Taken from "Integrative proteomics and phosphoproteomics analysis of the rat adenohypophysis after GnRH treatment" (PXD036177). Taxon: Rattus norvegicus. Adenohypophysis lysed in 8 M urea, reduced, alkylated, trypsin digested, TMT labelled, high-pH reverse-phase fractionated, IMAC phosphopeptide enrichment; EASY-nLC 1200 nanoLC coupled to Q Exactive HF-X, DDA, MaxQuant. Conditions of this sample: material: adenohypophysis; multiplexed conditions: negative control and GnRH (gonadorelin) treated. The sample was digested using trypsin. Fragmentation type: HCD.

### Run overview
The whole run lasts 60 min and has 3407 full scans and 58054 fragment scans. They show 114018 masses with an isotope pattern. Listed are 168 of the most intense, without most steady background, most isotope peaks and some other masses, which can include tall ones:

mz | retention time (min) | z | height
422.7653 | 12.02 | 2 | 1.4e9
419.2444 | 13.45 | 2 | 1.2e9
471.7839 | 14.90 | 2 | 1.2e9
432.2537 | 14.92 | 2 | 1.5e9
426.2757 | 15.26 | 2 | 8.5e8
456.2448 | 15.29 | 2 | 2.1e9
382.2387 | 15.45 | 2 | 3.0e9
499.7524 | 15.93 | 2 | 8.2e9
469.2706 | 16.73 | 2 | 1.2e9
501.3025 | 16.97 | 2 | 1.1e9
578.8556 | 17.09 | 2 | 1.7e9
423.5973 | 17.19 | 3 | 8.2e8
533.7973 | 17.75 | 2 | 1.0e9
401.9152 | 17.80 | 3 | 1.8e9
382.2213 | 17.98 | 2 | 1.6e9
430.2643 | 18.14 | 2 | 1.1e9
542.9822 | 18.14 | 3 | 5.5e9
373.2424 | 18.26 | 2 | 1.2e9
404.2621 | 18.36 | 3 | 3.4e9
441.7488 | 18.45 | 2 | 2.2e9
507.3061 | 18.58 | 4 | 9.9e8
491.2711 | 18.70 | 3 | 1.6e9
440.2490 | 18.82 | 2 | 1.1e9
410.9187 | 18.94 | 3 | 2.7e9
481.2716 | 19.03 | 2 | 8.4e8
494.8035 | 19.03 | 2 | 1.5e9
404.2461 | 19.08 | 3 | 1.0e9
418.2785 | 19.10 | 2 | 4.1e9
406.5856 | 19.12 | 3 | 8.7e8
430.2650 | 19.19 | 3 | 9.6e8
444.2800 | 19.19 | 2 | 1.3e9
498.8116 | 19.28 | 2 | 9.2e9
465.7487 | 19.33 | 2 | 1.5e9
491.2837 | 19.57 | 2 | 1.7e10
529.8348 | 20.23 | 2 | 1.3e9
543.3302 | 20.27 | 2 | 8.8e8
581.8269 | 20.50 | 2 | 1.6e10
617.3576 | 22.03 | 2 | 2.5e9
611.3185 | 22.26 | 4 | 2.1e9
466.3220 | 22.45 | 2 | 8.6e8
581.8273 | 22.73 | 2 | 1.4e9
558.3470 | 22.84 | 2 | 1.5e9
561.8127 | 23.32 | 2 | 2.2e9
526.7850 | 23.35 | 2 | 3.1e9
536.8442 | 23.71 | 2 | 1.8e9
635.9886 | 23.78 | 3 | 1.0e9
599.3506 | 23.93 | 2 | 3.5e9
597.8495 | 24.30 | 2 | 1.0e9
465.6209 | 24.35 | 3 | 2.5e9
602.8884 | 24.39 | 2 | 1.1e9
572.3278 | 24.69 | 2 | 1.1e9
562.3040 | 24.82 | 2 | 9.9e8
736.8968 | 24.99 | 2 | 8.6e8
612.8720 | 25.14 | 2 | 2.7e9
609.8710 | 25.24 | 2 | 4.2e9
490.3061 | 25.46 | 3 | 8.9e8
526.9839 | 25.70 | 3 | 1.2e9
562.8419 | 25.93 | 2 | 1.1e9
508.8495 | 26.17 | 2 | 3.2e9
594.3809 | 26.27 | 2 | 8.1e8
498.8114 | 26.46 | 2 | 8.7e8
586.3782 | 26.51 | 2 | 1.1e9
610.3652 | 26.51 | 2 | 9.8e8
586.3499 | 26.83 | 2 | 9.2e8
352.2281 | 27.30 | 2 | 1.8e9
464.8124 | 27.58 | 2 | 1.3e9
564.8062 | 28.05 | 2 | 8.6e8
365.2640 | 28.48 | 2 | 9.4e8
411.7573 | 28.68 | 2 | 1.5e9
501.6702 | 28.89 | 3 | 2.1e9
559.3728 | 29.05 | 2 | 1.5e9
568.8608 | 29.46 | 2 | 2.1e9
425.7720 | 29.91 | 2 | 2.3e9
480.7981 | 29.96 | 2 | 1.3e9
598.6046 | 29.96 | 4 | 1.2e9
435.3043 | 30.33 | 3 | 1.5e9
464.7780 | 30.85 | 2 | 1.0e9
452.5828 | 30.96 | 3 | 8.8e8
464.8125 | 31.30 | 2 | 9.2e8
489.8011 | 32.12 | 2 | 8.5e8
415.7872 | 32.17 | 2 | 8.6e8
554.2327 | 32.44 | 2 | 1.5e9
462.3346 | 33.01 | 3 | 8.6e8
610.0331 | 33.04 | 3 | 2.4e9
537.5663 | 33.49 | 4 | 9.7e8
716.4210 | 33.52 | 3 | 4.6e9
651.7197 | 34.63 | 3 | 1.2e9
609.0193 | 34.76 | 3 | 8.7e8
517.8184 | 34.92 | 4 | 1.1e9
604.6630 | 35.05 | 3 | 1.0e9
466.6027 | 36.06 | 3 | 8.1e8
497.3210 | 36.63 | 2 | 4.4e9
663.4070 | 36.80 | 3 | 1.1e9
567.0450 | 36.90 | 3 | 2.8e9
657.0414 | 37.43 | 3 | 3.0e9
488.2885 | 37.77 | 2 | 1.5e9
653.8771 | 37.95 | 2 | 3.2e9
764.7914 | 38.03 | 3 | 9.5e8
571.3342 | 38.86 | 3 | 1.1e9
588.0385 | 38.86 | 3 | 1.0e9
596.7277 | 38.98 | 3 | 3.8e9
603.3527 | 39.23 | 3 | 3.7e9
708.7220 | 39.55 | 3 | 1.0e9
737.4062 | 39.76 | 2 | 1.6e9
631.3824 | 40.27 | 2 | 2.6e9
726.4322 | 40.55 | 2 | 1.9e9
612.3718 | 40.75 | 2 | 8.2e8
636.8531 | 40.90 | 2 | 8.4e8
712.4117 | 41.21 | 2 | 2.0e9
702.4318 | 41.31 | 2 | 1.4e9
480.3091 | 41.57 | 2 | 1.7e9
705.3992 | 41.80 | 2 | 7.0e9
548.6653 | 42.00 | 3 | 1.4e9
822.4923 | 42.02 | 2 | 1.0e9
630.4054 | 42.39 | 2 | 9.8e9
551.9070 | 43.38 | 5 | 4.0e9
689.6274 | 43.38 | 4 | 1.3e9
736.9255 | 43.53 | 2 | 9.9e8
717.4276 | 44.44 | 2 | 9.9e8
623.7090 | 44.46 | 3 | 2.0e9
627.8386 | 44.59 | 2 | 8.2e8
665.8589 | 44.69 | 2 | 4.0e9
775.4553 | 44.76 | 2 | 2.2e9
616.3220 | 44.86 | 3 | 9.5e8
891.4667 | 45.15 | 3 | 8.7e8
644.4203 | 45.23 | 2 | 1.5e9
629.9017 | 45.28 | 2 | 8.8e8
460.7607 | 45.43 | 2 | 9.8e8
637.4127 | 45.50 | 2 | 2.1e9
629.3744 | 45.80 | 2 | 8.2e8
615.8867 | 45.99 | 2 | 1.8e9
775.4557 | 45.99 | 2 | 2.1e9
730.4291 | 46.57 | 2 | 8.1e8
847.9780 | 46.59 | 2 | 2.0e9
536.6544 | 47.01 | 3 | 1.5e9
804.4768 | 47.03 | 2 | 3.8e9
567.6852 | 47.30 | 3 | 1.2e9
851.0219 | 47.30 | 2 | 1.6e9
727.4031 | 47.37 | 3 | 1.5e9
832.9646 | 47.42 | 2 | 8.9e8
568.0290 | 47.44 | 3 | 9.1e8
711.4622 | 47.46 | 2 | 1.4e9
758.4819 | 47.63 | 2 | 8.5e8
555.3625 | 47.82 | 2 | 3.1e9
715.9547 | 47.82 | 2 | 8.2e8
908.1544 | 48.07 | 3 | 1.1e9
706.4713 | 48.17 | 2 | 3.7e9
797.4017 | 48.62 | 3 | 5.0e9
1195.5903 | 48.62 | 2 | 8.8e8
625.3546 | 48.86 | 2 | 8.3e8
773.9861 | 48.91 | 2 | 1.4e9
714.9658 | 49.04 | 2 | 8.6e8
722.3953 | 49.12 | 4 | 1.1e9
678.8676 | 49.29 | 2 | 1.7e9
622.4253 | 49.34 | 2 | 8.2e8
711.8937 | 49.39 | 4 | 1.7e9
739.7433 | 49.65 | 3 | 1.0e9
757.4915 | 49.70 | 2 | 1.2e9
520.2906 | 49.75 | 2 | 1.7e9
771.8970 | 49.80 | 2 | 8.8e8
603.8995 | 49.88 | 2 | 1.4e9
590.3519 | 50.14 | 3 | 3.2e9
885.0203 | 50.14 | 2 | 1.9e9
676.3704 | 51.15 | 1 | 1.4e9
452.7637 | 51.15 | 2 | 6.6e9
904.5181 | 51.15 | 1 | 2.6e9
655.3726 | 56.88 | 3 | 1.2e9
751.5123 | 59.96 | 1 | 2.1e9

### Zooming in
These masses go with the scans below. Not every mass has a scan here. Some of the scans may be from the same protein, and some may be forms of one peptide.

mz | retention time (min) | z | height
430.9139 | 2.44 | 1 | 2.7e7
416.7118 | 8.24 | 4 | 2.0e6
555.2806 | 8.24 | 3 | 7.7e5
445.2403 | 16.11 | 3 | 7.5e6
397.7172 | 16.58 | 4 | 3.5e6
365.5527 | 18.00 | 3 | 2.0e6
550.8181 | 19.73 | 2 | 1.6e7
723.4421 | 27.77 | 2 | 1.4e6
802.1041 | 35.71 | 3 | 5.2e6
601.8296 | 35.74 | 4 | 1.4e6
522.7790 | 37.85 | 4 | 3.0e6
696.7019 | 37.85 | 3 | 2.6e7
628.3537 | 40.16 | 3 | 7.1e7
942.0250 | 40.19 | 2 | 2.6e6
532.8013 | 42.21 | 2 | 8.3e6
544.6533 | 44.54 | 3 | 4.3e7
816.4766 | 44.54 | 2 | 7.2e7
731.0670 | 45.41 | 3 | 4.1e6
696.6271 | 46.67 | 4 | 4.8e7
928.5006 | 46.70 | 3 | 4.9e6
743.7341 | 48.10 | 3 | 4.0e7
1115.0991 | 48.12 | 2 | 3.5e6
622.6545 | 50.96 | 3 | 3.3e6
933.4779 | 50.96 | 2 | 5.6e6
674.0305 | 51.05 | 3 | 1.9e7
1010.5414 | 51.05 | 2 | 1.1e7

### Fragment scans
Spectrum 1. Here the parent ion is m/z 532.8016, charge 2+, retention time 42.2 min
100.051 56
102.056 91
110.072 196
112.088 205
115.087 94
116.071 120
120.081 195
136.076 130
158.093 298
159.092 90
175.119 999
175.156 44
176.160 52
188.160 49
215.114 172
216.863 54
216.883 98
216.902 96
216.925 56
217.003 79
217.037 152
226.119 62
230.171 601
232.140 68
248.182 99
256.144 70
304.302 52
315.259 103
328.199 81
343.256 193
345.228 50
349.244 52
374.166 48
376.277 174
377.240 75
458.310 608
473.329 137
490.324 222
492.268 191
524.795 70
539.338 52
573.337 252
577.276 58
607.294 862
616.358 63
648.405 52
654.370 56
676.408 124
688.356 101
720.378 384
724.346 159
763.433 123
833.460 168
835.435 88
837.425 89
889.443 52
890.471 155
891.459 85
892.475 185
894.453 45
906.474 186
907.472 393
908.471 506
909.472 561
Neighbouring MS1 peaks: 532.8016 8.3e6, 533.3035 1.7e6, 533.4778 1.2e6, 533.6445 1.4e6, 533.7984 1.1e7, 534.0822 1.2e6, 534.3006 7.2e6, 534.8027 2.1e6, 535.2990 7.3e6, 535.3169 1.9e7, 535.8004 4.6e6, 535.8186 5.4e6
First choice: (tmt)-FN(deam)DILGR (almost certain, 99%)
Protein: Casein kinase II subunit alpha (Csnk2a1, P19139)
Explained peaks: 175.119 (y1+), 232.140 (y2+), 345.228 (y3+), 458.310 (y4+), 573.337 (y5+), 688.356 (y6+), 377.240 (b1+), 492.268 (b2+), 607.294 (b3+), 720.378 (b4+), 833.460 (b5+), 158.093 (y1-NH3+), 215.114 (y2-NH3+), 328.199 (y3-NH3+), 349.244 (a1+), 112.088 (immonium R-NH3), 120.081 (immonium F), 230.171 (whole tag)

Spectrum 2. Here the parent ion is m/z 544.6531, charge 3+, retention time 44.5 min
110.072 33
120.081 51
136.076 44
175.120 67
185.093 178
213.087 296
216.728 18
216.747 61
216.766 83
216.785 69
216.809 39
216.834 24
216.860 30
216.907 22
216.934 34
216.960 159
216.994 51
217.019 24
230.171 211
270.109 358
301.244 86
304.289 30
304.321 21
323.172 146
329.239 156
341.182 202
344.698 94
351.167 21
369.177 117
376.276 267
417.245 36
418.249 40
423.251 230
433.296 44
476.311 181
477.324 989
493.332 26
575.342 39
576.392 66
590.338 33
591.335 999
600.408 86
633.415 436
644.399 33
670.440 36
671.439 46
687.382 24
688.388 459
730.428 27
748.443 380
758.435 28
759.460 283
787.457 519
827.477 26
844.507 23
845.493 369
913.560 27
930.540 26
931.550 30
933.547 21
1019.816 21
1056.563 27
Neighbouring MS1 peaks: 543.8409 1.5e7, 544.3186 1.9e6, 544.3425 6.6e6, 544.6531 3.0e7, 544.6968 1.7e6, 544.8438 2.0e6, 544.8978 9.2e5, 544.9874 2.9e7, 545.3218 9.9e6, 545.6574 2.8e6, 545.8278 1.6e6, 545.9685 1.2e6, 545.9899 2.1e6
First choice: (tmt)-VFDPVPDGVTK(tmt) (almost certain, 99%)
Protein: ATP-dependent RNA helicase A (Dhx9, A0A8I6ABZ7)
Explained peaks: 376.276 (y1+), 477.324 (y2+), 576.392 (y3+), 633.415 (y4+), 748.443 (y5+), 845.493 (y6+), 423.251 (y6++), 329.239 (b1+), 476.311 (b2+), 591.335 (b3+), 688.388 (b4+), 787.457 (b5+), 1056.563 (b8+), 730.428 (y5-H2O+), 827.477 (y6-H2O+), 301.244 (a1+), 759.460 (a5+), 185.093 (internal DP-CO), 213.087 (internal DP), 270.109 (internal PDG), 369.177 (internal VPDG), 120.081 (immonium F), 230.171 (whole tag)

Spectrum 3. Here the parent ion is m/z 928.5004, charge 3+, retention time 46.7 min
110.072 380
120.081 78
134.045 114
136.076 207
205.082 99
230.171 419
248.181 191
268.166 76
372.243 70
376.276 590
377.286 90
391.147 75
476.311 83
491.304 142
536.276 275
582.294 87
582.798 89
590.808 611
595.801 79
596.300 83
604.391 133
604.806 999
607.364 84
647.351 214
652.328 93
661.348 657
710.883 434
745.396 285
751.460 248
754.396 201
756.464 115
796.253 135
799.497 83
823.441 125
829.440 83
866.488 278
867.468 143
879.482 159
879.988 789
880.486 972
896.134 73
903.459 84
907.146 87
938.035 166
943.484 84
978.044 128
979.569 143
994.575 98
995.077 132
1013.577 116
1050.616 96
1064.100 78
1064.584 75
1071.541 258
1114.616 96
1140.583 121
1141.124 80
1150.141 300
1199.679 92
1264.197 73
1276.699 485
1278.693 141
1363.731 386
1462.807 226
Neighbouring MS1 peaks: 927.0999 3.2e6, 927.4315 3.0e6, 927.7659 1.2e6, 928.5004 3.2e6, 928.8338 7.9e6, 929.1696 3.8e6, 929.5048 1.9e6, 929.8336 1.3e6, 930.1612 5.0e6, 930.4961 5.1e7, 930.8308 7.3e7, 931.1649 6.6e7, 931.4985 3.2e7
First choice: (tmt)-FVHSENQHLVSPEALDFLDK(tmt) (almost certain, 99%)
Protein: Casein kinase II subunit alpha (Csnk2a1, P19139)
Explained peaks: 376.276 (y1+), 491.304 (y2+), 604.391 (y3+), 751.460 (y4+), 866.488 (y5+), 979.569 (y6+), 1050.616 (y7+), 1276.699 (y9+), 1363.731 (y10+), 1462.807 (y11+), 476.311 (b2+), 829.440 (b5+), 943.484 (b6+), 1071.541 (b7+), 536.276 (b7++), 604.806 (b8++), 661.348 (b9++), 710.883 (b10++), 754.396 (b11++), 595.801 (b8-H2O++), 596.300 (b8-NH3++), 745.396 (b11-H2O++), 110.072 (immonium H), 120.081 (immonium F), 230.171 (whole tag)

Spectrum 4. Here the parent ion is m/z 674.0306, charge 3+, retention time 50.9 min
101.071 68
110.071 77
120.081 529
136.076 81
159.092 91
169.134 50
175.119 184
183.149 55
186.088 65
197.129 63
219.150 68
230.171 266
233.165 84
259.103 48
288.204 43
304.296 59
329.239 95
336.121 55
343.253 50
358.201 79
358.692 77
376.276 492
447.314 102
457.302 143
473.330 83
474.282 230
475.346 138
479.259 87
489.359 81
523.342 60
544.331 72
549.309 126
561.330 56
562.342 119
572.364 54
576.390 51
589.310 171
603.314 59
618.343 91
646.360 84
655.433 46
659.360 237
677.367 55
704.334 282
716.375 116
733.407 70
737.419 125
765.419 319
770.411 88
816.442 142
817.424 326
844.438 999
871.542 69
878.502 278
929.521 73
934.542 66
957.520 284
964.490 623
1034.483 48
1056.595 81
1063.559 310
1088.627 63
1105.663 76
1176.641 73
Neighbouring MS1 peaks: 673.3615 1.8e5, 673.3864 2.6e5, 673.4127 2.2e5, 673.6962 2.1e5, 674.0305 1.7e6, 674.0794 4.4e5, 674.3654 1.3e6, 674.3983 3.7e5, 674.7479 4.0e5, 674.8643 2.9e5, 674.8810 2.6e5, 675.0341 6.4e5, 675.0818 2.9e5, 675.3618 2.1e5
First choice: (tmt)-VQSDGQIVFIDDWIR (almost certain, 99%)
Protein: ATP-dependent RNA helicase A (Dhx9, A0A8I6ABZ7)
Explained peaks: 175.119 (y1+), 288.204 (y2+), 474.282 (y3+), 589.310 (y4+), 704.334 (y5+), 817.424 (y6+), 964.490 (y7+), 1063.559 (y8+), 1176.641 (y9+), 329.239 (b1+), 457.302 (b2+), 544.331 (b3+), 659.360 (b4+), 716.375 (b5+), 844.438 (b6+), 957.520 (b7+), 1056.595 (b8+), 816.442 (a6+), 929.521 (a7+), 186.088 (internal GQ), 101.071 (immonium Q), 120.081 (immonium F), 159.092 (immonium W), 230.171 (whole tag)

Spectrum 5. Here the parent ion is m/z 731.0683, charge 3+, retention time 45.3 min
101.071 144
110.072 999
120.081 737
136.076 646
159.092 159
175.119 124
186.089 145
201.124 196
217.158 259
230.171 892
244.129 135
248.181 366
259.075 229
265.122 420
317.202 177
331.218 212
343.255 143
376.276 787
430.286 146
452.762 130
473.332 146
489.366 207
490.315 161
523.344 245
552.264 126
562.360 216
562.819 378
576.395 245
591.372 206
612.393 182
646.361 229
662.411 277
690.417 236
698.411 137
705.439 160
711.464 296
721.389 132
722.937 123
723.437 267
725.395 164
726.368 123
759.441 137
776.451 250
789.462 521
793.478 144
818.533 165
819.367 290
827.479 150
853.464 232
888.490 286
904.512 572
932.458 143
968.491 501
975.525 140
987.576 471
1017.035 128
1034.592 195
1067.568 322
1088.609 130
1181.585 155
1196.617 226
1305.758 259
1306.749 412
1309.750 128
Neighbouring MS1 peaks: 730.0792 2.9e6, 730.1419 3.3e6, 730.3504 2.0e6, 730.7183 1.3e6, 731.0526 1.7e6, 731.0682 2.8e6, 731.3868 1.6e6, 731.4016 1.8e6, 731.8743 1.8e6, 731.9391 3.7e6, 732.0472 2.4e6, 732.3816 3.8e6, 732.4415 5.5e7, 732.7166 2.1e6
First choice: (tmt)-TPALVFEHVN(deam)NTDFK(tmt) (highly likely, 95%)
Protein: Casein kinase II subunit alpha (Csnk2a1, P19139)
Explained peaks: 376.276 (y1+), 523.344 (y2+), 853.464 (y5+), 968.491 (y6+), 1067.568 (y7+), 331.218 (b1+), 612.393 (b4+), 711.464 (b5+), 987.576 (b7+), 562.819 (b8++), 725.395 (precursor-NH3+++), 110.072 (immonium H), 120.081 (immonium F), 230.171 (whole tag)

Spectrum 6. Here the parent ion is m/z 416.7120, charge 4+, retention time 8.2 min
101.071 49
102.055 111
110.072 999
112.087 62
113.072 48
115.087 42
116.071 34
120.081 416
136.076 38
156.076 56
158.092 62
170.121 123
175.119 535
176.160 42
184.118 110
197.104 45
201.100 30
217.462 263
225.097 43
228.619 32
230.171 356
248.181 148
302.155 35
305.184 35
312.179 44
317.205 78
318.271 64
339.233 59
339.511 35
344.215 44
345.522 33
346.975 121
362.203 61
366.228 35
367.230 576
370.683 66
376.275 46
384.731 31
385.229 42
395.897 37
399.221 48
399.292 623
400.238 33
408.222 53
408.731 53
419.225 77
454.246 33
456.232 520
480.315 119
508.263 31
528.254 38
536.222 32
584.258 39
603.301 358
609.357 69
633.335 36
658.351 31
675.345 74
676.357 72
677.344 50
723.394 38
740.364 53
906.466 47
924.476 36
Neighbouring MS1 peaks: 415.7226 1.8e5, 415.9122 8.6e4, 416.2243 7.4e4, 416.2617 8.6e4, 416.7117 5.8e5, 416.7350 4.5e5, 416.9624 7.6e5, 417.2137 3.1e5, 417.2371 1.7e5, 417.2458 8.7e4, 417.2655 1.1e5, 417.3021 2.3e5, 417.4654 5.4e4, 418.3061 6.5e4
First choice: (tmt)-HLENNSHFGSHR (almost certain, 99%)
Protein: ATP-dependent RNA helicase A (Dhx9, A0A8I6ABZ7)
Explained peaks: 175.119 (y1+), 312.179 (y2+), 456.232 (y4+), 228.619 (y4++), 603.301 (y5+), 302.155 (y5++), 740.364 (y6+), 370.683 (y6++), 367.230 (b1+), 184.118 (b1++), 480.315 (b2+), 609.357 (b3+), 305.184 (b3++), 723.394 (b4+), 362.203 (b4++), 419.225 (b5++), 924.476 (b6+), 158.092 (y1-NH3+), 906.466 (b6-H2O+), 339.233 (a1+), 197.104 (internal SH-CO), 225.097 (internal SH), 102.055 (immonium E), 110.072 (immonium H), 112.087 (immonium R-NH3), 120.081 (immonium F), 230.171 (whole tag)

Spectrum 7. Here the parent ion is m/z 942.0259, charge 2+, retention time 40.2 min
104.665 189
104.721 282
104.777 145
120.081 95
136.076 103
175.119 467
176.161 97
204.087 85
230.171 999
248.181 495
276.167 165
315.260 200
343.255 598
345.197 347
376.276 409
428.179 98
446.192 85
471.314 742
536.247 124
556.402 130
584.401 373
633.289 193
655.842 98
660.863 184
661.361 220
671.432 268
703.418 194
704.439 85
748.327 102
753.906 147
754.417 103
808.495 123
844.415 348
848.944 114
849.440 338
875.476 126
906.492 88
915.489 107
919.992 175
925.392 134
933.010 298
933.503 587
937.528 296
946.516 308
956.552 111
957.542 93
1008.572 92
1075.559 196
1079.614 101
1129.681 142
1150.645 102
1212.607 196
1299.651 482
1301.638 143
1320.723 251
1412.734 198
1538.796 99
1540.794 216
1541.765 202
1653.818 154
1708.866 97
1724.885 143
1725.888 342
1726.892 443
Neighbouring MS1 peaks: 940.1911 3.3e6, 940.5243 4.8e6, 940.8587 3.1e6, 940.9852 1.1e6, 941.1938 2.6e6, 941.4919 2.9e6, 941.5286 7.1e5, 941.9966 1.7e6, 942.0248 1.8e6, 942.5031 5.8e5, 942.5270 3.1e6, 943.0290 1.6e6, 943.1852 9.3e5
First choice: (tmt)-LQISHEAAAC(cam)ITALR (almost certain, 99%)
Protein: ATP-dependent RNA helicase A (Dhx9, A0A8I6ABZ7)
Explained peaks: 175.119 (y1+), 875.476 (y8+), 946.516 (y9+), 1075.559 (y10+), 1299.651 (y12+), 1412.734 (y13+), 1540.794 (y14+), 343.255 (b1+), 471.314 (b2+), 584.401 (b3+), 671.432 (b4+), 808.495 (b5+), 937.528 (b6+), 1008.572 (b7+), 1079.614 (b8+), 1150.645 (b9+), 655.842 (b10++), 753.906 (b12-H2O++), 315.260 (a1+), 556.402 (a3+), 933.010 (precursor-H2O++), 933.503 (precursor-NH3++), 230.171 (whole tag)

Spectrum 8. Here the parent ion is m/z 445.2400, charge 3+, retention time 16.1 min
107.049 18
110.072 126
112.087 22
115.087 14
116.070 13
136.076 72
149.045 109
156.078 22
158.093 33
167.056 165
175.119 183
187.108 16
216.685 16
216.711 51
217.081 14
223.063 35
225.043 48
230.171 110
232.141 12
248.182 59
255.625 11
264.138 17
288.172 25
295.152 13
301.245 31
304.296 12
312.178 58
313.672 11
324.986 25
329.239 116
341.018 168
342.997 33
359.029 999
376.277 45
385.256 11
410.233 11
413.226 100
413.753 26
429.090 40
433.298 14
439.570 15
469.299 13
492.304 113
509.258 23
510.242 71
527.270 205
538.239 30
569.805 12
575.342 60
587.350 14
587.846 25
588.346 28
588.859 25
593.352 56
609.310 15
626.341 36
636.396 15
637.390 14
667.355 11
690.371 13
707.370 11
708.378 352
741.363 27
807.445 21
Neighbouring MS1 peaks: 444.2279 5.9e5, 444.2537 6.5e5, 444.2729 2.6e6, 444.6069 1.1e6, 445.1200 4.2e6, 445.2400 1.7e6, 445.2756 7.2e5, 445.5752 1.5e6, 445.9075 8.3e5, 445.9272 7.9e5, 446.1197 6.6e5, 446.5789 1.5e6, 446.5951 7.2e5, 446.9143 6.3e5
First choice: (tmt)-VYTDVNTHR (almost certain, 99%)
Protein: Casein kinase II subunit alpha (Csnk2a1, P19139)
Explained peaks: 175.119 (y1+), 312.178 (y2+), 413.226 (y3+), 527.270 (y4+), 264.138 (y4++), 626.341 (y5+), 313.672 (y5++), 741.363 (y6+), 329.239 (b1+), 492.304 (b2+), 593.352 (b3+), 708.378 (b4+), 807.445 (b5+), 158.093 (y1-NH3+), 295.152 (y2-NH3+), 509.258 (y4-H2O+), 510.242 (y4-NH3+), 255.625 (y4-NH3++), 609.310 (y5-NH3+), 575.342 (b3-H2O+), 690.371 (b4-H2O+), 301.245 (a1+), 667.355 (precursor++), 217.081 (internal TD), 110.072 (immonium H), 112.087 (immonium R-NH3), 136.076 (immonium Y), 230.171 (whole tag)

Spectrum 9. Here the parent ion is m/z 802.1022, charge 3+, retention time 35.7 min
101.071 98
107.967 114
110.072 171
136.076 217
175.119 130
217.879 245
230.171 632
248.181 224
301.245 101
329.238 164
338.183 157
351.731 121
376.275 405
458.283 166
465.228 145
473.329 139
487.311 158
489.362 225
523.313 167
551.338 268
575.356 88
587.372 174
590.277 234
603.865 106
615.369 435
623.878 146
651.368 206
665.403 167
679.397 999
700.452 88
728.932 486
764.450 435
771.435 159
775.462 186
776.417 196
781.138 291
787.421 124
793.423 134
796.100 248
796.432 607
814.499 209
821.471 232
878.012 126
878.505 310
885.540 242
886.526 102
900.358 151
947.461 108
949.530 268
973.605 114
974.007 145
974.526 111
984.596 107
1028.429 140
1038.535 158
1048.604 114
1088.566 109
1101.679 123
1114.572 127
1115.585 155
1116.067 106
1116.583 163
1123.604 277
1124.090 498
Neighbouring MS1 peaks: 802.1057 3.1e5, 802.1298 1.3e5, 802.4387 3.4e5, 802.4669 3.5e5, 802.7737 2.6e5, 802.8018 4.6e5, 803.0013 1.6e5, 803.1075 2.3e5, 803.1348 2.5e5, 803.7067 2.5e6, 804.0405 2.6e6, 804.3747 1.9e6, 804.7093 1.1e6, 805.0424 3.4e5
First choice: (tmt)-VEGFNYAGMGNSTNK(tmt)K(tmt) (highly likely, 90%)
Protein: ATP-dependent RNA helicase A (Dhx9, A0A8I6ABZ7)
Explained peaks: 376.275 (y1+), 575.356 (y6++), 603.865 (y7++), 974.007 (y14++), 1038.535 (y15++), 329.238 (b1+), 458.283 (b2+), 776.417 (b5+), 301.245 (a1+), 487.311 (a3+), 796.100 (precursor-H2O+++), 796.432 (precursor-NH3+++), 136.076 (immonium Y), 230.171 (whole tag)

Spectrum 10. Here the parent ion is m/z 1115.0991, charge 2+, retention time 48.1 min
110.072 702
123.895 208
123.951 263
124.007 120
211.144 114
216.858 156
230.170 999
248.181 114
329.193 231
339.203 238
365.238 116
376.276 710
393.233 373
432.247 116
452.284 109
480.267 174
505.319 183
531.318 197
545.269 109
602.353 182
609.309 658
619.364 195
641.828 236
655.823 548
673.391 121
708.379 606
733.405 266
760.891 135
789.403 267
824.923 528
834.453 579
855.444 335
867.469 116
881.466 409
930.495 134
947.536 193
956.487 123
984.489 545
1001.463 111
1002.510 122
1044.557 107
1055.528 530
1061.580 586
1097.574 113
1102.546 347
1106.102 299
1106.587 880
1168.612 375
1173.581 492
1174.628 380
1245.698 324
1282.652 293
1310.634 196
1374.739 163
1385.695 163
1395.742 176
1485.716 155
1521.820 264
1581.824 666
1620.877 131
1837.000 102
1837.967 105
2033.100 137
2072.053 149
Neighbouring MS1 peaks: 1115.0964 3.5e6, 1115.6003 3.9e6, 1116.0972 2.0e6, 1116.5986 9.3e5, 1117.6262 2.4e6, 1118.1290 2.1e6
First choice: (tmt)-YSEVFEAINITNNEK(tmt) (almost certain, 99%)
Protein: Casein kinase II subunit alpha (Csnk2a1, P19139)
Explained peaks: 376.276 (y1+), 505.319 (y2+), 619.364 (y3+), 733.405 (y4+), 834.453 (y5+), 947.536 (y6+), 1061.580 (y7+), 1245.698 (y9+), 1374.739 (y10+), 1521.820 (y11+), 1620.877 (y12+), 393.233 (b1+), 480.267 (b2+), 609.309 (b3+), 708.379 (b4+), 855.444 (b5+), 984.489 (b6+), 1055.528 (b7+), 1168.612 (b8+), 1282.652 (b9+), 1395.742 (b10+), 1044.557 (y7-NH3+), 365.238 (a1+), 1106.587 (precursor-NH3++), 230.170 (whole tag)

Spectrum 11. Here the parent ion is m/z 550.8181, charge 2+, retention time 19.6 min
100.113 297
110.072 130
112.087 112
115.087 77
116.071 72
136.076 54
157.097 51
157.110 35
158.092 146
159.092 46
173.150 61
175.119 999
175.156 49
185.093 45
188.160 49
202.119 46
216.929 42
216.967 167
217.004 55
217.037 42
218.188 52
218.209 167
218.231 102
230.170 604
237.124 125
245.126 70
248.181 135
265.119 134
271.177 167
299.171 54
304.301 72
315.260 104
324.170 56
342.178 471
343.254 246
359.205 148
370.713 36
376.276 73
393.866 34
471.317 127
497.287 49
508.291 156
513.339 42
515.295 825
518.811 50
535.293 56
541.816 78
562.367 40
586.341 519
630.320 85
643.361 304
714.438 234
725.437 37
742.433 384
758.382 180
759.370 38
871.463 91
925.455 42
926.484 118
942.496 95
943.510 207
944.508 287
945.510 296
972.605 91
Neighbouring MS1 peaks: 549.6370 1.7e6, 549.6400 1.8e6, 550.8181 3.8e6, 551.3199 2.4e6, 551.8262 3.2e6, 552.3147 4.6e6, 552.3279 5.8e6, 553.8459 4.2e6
First choice: (tmt)-LQDGVPSR (almost certain, 99%)
Protein: RCG53372 (rCG_53372, A6KN00)
Explained peaks: 175.119 (y1+), 359.205 (y3+), 515.295 (y5+), 630.320 (y6+), 758.382 (y7+), 343.254 (b1+), 471.317 (b2+), 586.341 (b3+), 643.361 (b4+), 742.433 (b5+), 157.110 (y1-H2O+), 158.092 (y1-NH3+), 245.126 (y2-NH3+), 342.178 (y3-NH3+), 497.287 (y5-H2O+), 315.260 (a1+), 714.438 (a5+), 541.816 (precursor-H2O++), 157.097 (internal GV), 185.093 (internal PS), 112.087 (immonium R-NH3), 230.170 (whole tag)

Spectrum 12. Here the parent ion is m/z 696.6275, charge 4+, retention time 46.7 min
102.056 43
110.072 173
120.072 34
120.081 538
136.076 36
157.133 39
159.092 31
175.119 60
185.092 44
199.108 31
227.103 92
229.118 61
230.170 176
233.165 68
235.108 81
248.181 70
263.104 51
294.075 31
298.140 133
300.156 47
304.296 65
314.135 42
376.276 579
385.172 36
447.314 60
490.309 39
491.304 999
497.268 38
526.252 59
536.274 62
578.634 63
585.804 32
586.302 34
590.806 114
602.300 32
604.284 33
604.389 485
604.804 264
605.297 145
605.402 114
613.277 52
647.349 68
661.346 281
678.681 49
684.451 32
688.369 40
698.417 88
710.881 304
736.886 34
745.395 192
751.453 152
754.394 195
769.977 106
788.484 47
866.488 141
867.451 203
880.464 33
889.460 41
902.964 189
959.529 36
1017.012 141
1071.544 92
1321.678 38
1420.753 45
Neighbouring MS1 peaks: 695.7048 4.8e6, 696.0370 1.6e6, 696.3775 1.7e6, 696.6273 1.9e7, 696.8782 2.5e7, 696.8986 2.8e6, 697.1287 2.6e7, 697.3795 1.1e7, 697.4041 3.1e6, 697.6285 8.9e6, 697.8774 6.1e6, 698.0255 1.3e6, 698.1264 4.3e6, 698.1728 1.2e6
Same neutral mass as scan 3, at another charge and at about the same time. Shared peaks include scan 3's b9++, b10++, b11++, y1+, y2+, y3+, y4+ and y5+.
First choice: (tmt)-FVHSENQHLVSPEALDFLDK(tmt) (almost certain, 99%)
Protein: Casein kinase II subunit alpha (Csnk2a1, P19139)
Explained peaks: 376.276 (y1+), 491.304 (y2+), 604.389 (y3+), 751.453 (y4+), 866.488 (y5+), 1071.544 (b7+), 536.274 (b7++), 604.804 (b8++), 1321.678 (b9+), 661.346 (b9++), 1420.753 (b10+), 710.881 (b10++), 754.394 (b11++), 867.451 (b13++), 578.634 (b13+++), 902.964 (b14++), 1017.012 (b16++), 745.395 (b11-H2O++), 185.092 (internal SP), 199.108 (internal PE-CO), 227.103 (internal PE), 229.118 (internal LD), 235.108 (internal DF-CO), 263.104 (internal DF), 298.140 (internal PEA), 300.156 (internal ALD), 314.135 (internal SPE), 385.172 (internal SPEA), 526.252 (internal PEALD), 102.056 (immonium E), 110.072 (immonium H), 120.081 (immonium F), 230.170 (whole tag)

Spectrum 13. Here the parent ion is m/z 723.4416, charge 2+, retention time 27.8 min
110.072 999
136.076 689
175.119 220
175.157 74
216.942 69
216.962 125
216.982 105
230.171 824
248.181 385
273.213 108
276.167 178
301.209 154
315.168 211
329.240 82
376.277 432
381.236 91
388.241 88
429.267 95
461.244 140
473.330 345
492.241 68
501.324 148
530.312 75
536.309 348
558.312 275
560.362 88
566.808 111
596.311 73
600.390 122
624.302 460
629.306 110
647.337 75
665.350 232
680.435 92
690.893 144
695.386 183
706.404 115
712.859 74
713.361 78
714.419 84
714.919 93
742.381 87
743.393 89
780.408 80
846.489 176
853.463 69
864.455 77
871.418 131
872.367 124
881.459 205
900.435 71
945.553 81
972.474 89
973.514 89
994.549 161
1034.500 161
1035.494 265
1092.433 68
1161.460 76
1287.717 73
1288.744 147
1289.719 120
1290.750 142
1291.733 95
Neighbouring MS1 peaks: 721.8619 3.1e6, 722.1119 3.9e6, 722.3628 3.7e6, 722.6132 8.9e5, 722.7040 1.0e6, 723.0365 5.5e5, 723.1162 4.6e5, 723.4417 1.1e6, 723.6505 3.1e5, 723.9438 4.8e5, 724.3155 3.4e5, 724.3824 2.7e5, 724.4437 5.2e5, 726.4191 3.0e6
First choice: (tmt)-ASLVGQTSPK(tmt) (almost certain, 99%)
Protein: Nucleolar protein 58 (Nop58, Q9QZ86)
Explained peaks: 376.277 (y1+), 473.330 (y2+), 560.362 (y3+), 846.489 (y6+), 945.553 (y7+), 301.209 (b1+), 388.241 (b2+), 501.324 (b3+), 600.390 (b4+), 273.213 (a1+), 230.171 (whole tag)

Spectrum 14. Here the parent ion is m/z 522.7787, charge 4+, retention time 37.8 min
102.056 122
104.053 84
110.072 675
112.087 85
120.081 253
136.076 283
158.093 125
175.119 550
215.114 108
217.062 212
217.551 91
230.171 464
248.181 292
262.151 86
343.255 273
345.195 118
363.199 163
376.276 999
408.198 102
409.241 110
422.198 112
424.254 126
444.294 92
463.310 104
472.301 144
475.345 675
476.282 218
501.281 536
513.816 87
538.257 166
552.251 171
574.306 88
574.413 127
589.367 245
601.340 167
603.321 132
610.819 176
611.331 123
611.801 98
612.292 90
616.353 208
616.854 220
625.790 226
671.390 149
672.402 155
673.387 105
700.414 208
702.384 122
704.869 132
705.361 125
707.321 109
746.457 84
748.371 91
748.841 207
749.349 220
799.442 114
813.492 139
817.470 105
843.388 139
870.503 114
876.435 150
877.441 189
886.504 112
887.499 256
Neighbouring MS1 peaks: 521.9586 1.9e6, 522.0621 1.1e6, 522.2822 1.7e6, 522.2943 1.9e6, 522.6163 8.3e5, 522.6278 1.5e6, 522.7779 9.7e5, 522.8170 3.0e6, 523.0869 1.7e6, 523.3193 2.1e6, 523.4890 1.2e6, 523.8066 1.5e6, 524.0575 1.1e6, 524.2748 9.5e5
First choice: (tmt)-EAM(ox)EHPYFYTVVK(tmt) (almost certain, 99%)
Protein: Casein kinase II subunit alpha (Csnk2a1, P19139)
Explained peaks: 376.276 (y1+), 475.345 (y2+), 574.413 (y3+), 843.388 (b5+), 422.198 (b5++), 552.251 (b7++), 625.790 (b8++), 707.321 (b9++), 748.841 (b10-H2O++), 102.056 (immonium E), 104.053 (immonium M), 110.072 (immonium H), 120.081 (immonium F), 136.076 (immonium Y), 230.171 (whole tag), 749.349 (b10-H2O++ isotope)
Probably mixed in: (tmt)-LEEVLGR, charge 2, m/z 522.82; its peaks: 175.119 (y1+), 444.294 (y4+), 472.301 (b2+), 601.340 (b3+), 702.384 (y6+), 813.492 (b5+)

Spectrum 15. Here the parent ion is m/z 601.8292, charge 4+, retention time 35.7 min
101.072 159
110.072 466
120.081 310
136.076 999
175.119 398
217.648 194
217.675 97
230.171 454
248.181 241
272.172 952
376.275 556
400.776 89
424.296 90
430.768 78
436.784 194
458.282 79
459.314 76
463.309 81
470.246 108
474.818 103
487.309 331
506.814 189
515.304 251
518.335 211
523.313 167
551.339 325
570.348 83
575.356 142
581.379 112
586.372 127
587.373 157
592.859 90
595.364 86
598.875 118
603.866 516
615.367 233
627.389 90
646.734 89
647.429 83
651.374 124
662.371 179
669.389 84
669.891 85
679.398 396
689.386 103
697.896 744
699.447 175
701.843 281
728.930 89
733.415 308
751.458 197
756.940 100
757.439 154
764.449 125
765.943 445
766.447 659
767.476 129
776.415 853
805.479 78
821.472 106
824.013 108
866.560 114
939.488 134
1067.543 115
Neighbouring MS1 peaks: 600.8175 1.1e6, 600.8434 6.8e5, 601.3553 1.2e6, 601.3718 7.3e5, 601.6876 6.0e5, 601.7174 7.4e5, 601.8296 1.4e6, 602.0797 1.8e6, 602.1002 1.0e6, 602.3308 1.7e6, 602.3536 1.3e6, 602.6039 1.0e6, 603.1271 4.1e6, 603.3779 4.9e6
The same neutral mass as scan 9, in a different charge state and at about the same time. Recurring here: that scan's b2+, b5+, y1+, y6++ and y7++.
First choice: (tmt)-VEGFNYAGMGNSTNK(tmt)K(tmt) (almost certain, 99%)
Protein: ATP-dependent RNA helicase A (Dhx9, A0A8I6ABZ7)
Explained peaks: 376.275 (y1+), 424.296 (y3++), 474.818 (y4++), 518.335 (y5++), 575.356 (y6++), 603.866 (y7++), 669.389 (y8++), 697.896 (y9++), 733.415 (y10++), 458.282 (b2+), 515.304 (b3+), 662.371 (b4+), 776.415 (b5+), 939.488 (b6+), 1067.543 (b8+), 689.386 (y9-NH3++), 487.309 (a3+), 120.081 (immonium F), 136.076 (immonium Y), 230.171 (whole tag), 669.891 (y8++ isotope)

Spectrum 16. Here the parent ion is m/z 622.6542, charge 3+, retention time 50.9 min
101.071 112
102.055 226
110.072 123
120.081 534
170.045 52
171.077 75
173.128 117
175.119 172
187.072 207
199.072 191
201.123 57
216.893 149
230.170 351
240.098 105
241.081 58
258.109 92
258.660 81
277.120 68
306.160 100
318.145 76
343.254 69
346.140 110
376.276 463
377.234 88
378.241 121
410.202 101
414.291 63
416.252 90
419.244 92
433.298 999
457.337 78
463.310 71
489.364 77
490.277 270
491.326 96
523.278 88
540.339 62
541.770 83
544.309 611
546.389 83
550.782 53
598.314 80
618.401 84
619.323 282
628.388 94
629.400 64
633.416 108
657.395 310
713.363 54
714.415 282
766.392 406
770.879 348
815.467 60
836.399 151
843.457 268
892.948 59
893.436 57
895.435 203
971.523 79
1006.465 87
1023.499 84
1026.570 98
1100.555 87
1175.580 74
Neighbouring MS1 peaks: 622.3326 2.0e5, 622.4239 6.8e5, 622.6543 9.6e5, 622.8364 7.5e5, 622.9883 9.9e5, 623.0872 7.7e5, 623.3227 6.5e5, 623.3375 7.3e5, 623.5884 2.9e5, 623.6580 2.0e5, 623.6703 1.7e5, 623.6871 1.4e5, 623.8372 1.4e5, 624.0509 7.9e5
First choice: (tmt)-WQIGEQEFEALMR (almost certain, 99%)
Protein: Alpha-adducin (Add1, Q63028)
Explained peaks: 175.119 (y1+), 306.160 (y2+), 419.244 (y3+), 490.277 (y4+), 619.323 (y5+), 766.392 (y6+), 895.435 (y7+), 1023.499 (y8+), 416.252 (b1+), 544.309 (b2+), 657.395 (b3+), 714.415 (b4+), 843.457 (b5+), 971.523 (b6+), 1100.555 (b7+), 1006.465 (y8-NH3+), 629.400 (a3+), 815.467 (a5+), 101.071 (immonium Q), 102.055 (immonium E), 120.081 (immonium F), 230.170 (whole tag)

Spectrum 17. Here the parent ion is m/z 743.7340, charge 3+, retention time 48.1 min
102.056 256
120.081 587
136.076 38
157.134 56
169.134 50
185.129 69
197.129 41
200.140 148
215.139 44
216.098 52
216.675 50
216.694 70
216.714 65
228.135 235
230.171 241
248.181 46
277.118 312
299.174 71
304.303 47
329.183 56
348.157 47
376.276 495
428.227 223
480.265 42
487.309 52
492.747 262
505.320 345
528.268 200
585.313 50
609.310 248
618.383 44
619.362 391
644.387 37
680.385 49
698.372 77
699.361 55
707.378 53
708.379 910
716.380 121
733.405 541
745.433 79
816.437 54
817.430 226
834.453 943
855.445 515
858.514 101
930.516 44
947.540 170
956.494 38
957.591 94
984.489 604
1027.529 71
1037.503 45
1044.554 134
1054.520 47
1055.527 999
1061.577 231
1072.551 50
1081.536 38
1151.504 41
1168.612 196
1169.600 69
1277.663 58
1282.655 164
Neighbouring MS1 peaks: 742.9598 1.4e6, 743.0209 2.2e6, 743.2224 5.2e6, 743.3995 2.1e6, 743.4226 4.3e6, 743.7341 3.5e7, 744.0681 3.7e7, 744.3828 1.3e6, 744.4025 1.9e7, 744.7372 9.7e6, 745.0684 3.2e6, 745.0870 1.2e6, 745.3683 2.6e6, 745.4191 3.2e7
Same neutral mass as scan 10, in a different charge state and at about the same time. Shared peaks include scan 10's b9+, y1+, y2+, y3+, y4+, y5+, y6+ and y7+.
First choice: (tmt)-YSEVFEAINITNNEK(tmt) (almost certain, 99%)
Protein: Casein kinase II subunit alpha (Csnk2a1, P19139)
Explained peaks: 376.276 (y1+), 505.320 (y2+), 619.362 (y3+), 733.405 (y4+), 834.453 (y5+), 947.540 (y6+), 1061.577 (y7+), 480.265 (b2+), 609.310 (b3+), 708.379 (b4+), 855.445 (b5+), 984.489 (b6+), 1055.527 (b7+), 1168.612 (b8+), 1282.655 (b9+), 487.309 (y2-H2O+), 716.380 (y4-NH3+), 816.437 (y5-H2O+), 817.430 (y5-NH3+), 930.516 (y6-NH3+), 1044.554 (y7-NH3+), 680.385 (a4+), 956.494 (a6+), 1027.529 (a7+), 157.134 (internal AI-CO), 185.129 (internal AI), 197.129 (internal IT-H2O), 200.140 (internal IN-CO), 215.139 (internal IT), 216.098 (internal TN), 228.135 (internal IN), 277.118 (internal FE), 299.174 (internal AIN), 329.183 (internal NIT), 348.157 (internal FEA), 102.056 (immonium E), 120.081 (immonium F), 136.076 (immonium Y), 230.171 (whole tag)

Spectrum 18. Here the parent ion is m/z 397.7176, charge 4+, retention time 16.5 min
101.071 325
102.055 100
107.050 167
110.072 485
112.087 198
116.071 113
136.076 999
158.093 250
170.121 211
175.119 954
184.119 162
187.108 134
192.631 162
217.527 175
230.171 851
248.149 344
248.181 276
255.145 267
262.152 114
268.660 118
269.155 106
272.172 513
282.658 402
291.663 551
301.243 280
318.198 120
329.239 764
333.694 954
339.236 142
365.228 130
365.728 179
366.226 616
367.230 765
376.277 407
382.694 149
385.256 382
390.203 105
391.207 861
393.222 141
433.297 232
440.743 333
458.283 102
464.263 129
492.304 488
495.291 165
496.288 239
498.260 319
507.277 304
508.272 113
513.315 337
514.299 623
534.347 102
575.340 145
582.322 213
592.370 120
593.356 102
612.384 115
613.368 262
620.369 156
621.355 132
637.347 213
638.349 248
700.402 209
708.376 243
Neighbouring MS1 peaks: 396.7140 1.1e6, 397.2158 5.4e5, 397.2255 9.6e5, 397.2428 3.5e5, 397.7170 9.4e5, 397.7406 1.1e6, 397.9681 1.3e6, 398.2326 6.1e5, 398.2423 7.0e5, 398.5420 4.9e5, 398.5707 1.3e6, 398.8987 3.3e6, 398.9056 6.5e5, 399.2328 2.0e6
Against scan 8, the neutral mass is about 254.14 Da heavier. Recurring here: that scan's b1+, b2+, b3+, b4+ and y1+. Shifted by that mass, divided by the ion's charge: scan 8's y4++ to 391.207 (y6++ here), y5++ to 440.743 (y7++ here).
First choice: (tmt)-VYTDVN(deam)THRPR (almost certain, 98%)
Protein: Casein kinase II subunit alpha (Csnk2a1, P19139)
Explained peaks: 175.119 (y1+), 272.172 (y2+), 333.694 (y5++), 391.207 (y6++), 440.743 (y7++), 498.260 (y8++), 329.239 (b1+), 492.304 (b2+), 593.356 (b3+), 708.376 (b4+), 158.093 (y1-NH3+), 255.145 (y2-NH3+), 382.694 (y6-NH3++), 575.340 (b3-H2O+), 301.243 (a1+), 110.072 (immonium H), 112.087 (immonium R-NH3), 136.076 (immonium Y), 230.171 (whole tag)

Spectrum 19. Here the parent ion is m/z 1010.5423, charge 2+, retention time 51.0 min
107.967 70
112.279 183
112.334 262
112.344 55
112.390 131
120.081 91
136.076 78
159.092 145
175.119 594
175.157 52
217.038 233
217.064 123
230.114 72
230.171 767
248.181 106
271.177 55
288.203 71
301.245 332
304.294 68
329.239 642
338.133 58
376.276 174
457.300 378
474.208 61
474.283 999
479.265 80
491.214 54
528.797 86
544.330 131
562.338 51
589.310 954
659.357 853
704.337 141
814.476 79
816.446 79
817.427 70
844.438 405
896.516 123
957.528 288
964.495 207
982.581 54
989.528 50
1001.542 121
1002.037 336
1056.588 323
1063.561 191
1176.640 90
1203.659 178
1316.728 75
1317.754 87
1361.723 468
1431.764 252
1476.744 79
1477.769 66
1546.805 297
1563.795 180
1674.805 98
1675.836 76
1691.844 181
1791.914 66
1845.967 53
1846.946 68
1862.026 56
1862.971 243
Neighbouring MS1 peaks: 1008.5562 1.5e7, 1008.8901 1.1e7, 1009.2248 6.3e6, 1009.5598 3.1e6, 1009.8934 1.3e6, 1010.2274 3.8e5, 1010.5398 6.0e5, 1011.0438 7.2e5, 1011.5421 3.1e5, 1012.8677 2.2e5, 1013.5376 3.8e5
Same neutral mass as scan 4, at another charge and at about the same time. The peaks in common include scan 4's y2+, y3+, y4+, y5+, y6+, y7+, y8+ and y9+.
First choice: (tmt)-VQSDGQIVFIDDWIR (almost certain, 99%)
Protein: ATP-dependent RNA helicase A (Dhx9, A0A8I6ABZ7)
Explained peaks: 175.119 (y1+), 288.203 (y2+), 474.283 (y3+), 589.310 (y4+), 704.337 (y5+), 817.427 (y6+), 964.495 (y7+), 1063.561 (y8+), 1176.640 (y9+), 1361.723 (y11+), 1476.744 (y12+), 1563.795 (y13+), 1691.844 (y14+), 329.239 (b1+), 457.300 (b2+), 544.330 (b3+), 659.357 (b4+), 844.438 (b6+), 957.528 (b7+), 1056.588 (b8+), 1203.659 (b9+), 1316.728 (b10+), 1431.764 (b11+), 1546.805 (b12+), 1845.967 (b14+), 271.177 (y2-NH3+), 1674.805 (y14-NH3+), 301.245 (a1+), 816.446 (a6+), 1001.542 (precursor-H2O++), 1002.037 (precursor-NH3++), 491.214 (internal FIDD), 120.081 (immonium F), 159.092 (immonium W), 230.171 (whole tag)

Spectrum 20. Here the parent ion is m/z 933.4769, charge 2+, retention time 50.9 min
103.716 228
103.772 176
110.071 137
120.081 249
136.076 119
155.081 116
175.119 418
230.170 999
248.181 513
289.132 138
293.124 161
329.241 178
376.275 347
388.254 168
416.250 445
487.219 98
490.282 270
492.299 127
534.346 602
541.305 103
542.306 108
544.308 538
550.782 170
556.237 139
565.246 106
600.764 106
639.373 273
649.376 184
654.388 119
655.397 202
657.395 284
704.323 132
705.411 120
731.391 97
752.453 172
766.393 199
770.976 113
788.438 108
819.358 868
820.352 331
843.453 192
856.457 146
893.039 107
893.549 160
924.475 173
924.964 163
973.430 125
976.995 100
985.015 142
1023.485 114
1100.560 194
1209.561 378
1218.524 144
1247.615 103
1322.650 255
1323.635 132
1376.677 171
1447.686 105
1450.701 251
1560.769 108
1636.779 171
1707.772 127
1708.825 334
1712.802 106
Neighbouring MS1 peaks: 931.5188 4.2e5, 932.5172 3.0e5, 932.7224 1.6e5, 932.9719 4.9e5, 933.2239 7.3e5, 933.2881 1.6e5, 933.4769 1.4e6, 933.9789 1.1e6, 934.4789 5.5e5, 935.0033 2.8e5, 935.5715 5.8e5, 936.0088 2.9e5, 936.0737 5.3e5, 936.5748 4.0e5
Same neutral mass as scan 16, at another charge and at about the same time. The peaks in common include that scan's b2+, b3+, b5+, b7+, y1+, y4+, y6+ and y8+.
First choice: (tmt)-WQIGEQEFEALMR (almost certain, 99%)
Protein: Alpha-adducin (Add1, Q63028)
Explained peaks: 175.119 (y1+), 490.282 (y4+), 766.393 (y6+), 1023.485 (y8+), 1209.561 (y10+), 1322.650 (y11+), 1450.701 (y12+), 416.250 (b1+), 544.308 (b2+), 657.395 (b3+), 843.453 (b5+), 1100.560 (b7+), 1247.615 (b8+), 1376.677 (b9+), 289.132 (y2-NH3+), 388.254 (a1+), 924.475 (precursor-H2O++), 924.964 (precursor-NH3++), 120.081 (immonium F), 230.170 (whole tag)

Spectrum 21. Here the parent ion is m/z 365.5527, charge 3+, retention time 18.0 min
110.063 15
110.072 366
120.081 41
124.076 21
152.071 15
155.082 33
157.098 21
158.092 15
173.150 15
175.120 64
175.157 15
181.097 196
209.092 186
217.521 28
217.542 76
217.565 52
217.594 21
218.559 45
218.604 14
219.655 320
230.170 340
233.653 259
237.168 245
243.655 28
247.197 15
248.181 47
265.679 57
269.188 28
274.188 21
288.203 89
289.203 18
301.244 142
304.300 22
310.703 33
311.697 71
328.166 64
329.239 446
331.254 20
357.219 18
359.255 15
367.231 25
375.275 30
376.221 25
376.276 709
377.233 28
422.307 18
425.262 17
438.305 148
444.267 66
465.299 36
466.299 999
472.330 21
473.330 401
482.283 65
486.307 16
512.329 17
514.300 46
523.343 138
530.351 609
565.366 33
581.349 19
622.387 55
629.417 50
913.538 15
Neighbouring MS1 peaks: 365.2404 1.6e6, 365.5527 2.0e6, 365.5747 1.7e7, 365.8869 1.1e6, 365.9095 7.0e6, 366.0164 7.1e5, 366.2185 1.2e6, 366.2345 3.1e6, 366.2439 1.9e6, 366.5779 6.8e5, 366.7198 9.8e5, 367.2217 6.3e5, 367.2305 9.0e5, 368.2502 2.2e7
First choice: (tmt)-FHVGHLR (highly likely, 90%)
Protein: Probable arginine--tRNA ligase, mitochondrial (Rars2, B0BNA3)
Explained peaks: 175.120 (y1+), 288.203 (y2+), 425.262 (y3+), 482.283 (y4+), 581.349 (y5+), 377.233 (b1+), 514.300 (b2+), 158.092 (y1-NH3+), 486.307 (a2+), 110.072 (immonium H), 120.081 (immonium F), 230.170 (whole tag)

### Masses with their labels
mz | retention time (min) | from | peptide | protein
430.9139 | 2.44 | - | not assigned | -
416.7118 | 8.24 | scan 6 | (tmt)-HLENNSHFGSHR | Dhx9
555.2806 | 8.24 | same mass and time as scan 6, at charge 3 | (tmt)-HLENNSHFGSHR | Dhx9
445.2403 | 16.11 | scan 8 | (tmt)-VYTDVNTHR | Csnk2a1
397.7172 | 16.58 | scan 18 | (tmt)-VYTDVN(deam)THRPR | Csnk2a1
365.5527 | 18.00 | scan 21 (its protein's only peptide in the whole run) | (tmt)-FHVGHLR | Rars2 (rests on one peptide)
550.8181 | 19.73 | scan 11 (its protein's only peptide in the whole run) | (tmt)-LQDGVPSR | RCG53372 (A6KN00) (rests on one peptide)
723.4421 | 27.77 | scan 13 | (tmt)-ASLVGQTSPK(tmt) | Nop58
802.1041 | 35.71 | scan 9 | (tmt)-VEGFNYAGMGNSTNK(tmt)K(tmt) | Dhx9
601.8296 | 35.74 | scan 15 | (tmt)-VEGFNYAGMGNSTNK(tmt)K(tmt) | Dhx9
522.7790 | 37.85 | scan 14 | (tmt)-EAM(ox)EHPYFYTVVK(tmt) | Csnk2a1
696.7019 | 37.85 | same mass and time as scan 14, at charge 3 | (tmt)-EAM(ox)EHPYFYTVVK(tmt) | Csnk2a1
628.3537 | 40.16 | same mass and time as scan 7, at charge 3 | (tmt)-LQISHEAAAC(cam)ITALR | Dhx9
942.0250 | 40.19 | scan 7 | (tmt)-LQISHEAAAC(cam)ITALR | Dhx9
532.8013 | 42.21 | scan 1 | (tmt)-FN(deam)DILGR | Csnk2a1
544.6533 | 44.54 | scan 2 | (tmt)-VFDPVPDGVTK(tmt) | Dhx9
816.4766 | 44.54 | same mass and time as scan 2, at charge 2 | (tmt)-VFDPVPDGVTK(tmt) | Dhx9
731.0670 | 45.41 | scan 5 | (tmt)-TPALVFEHVN(deam)NTDFK(tmt) | Csnk2a1
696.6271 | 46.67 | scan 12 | (tmt)-FVHSENQHLVSPEALDFLDK(tmt) | Csnk2a1
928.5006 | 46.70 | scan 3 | (tmt)-FVHSENQHLVSPEALDFLDK(tmt) | Csnk2a1
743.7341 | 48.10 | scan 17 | (tmt)-YSEVFEAINITNNEK(tmt) | Csnk2a1
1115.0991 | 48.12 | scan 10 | (tmt)-YSEVFEAINITNNEK(tmt) | Csnk2a1
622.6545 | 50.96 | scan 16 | (tmt)-WQIGEQEFEALMR | Add1
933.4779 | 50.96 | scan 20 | (tmt)-WQIGEQEFEALMR | Add1
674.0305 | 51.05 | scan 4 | (tmt)-VQSDGQIVFIDDWIR | Dhx9
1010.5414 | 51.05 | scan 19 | (tmt)-VQSDGQIVFIDDWIR | Dhx9

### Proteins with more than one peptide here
- Scans 1, 3, 5, 8, 10, 12, 14, 17 and 18: 7 peptides of Casein kinase II subunit alpha (Csnk2a1, P19139). These scans cover residues 11-21, 50-64, 108-122, 269-275, 284-303 and 317-329 of its 391 residues.
- Scans 2, 4, 6, 7, 9, 15 and 19: 5 peptides of ATP-dependent RNA helicase A (Dhx9, A0A8I6ABZ7). These scans cover residues 40-55, 672-683, 701-711 and 1078-1107 of its 1392 residues.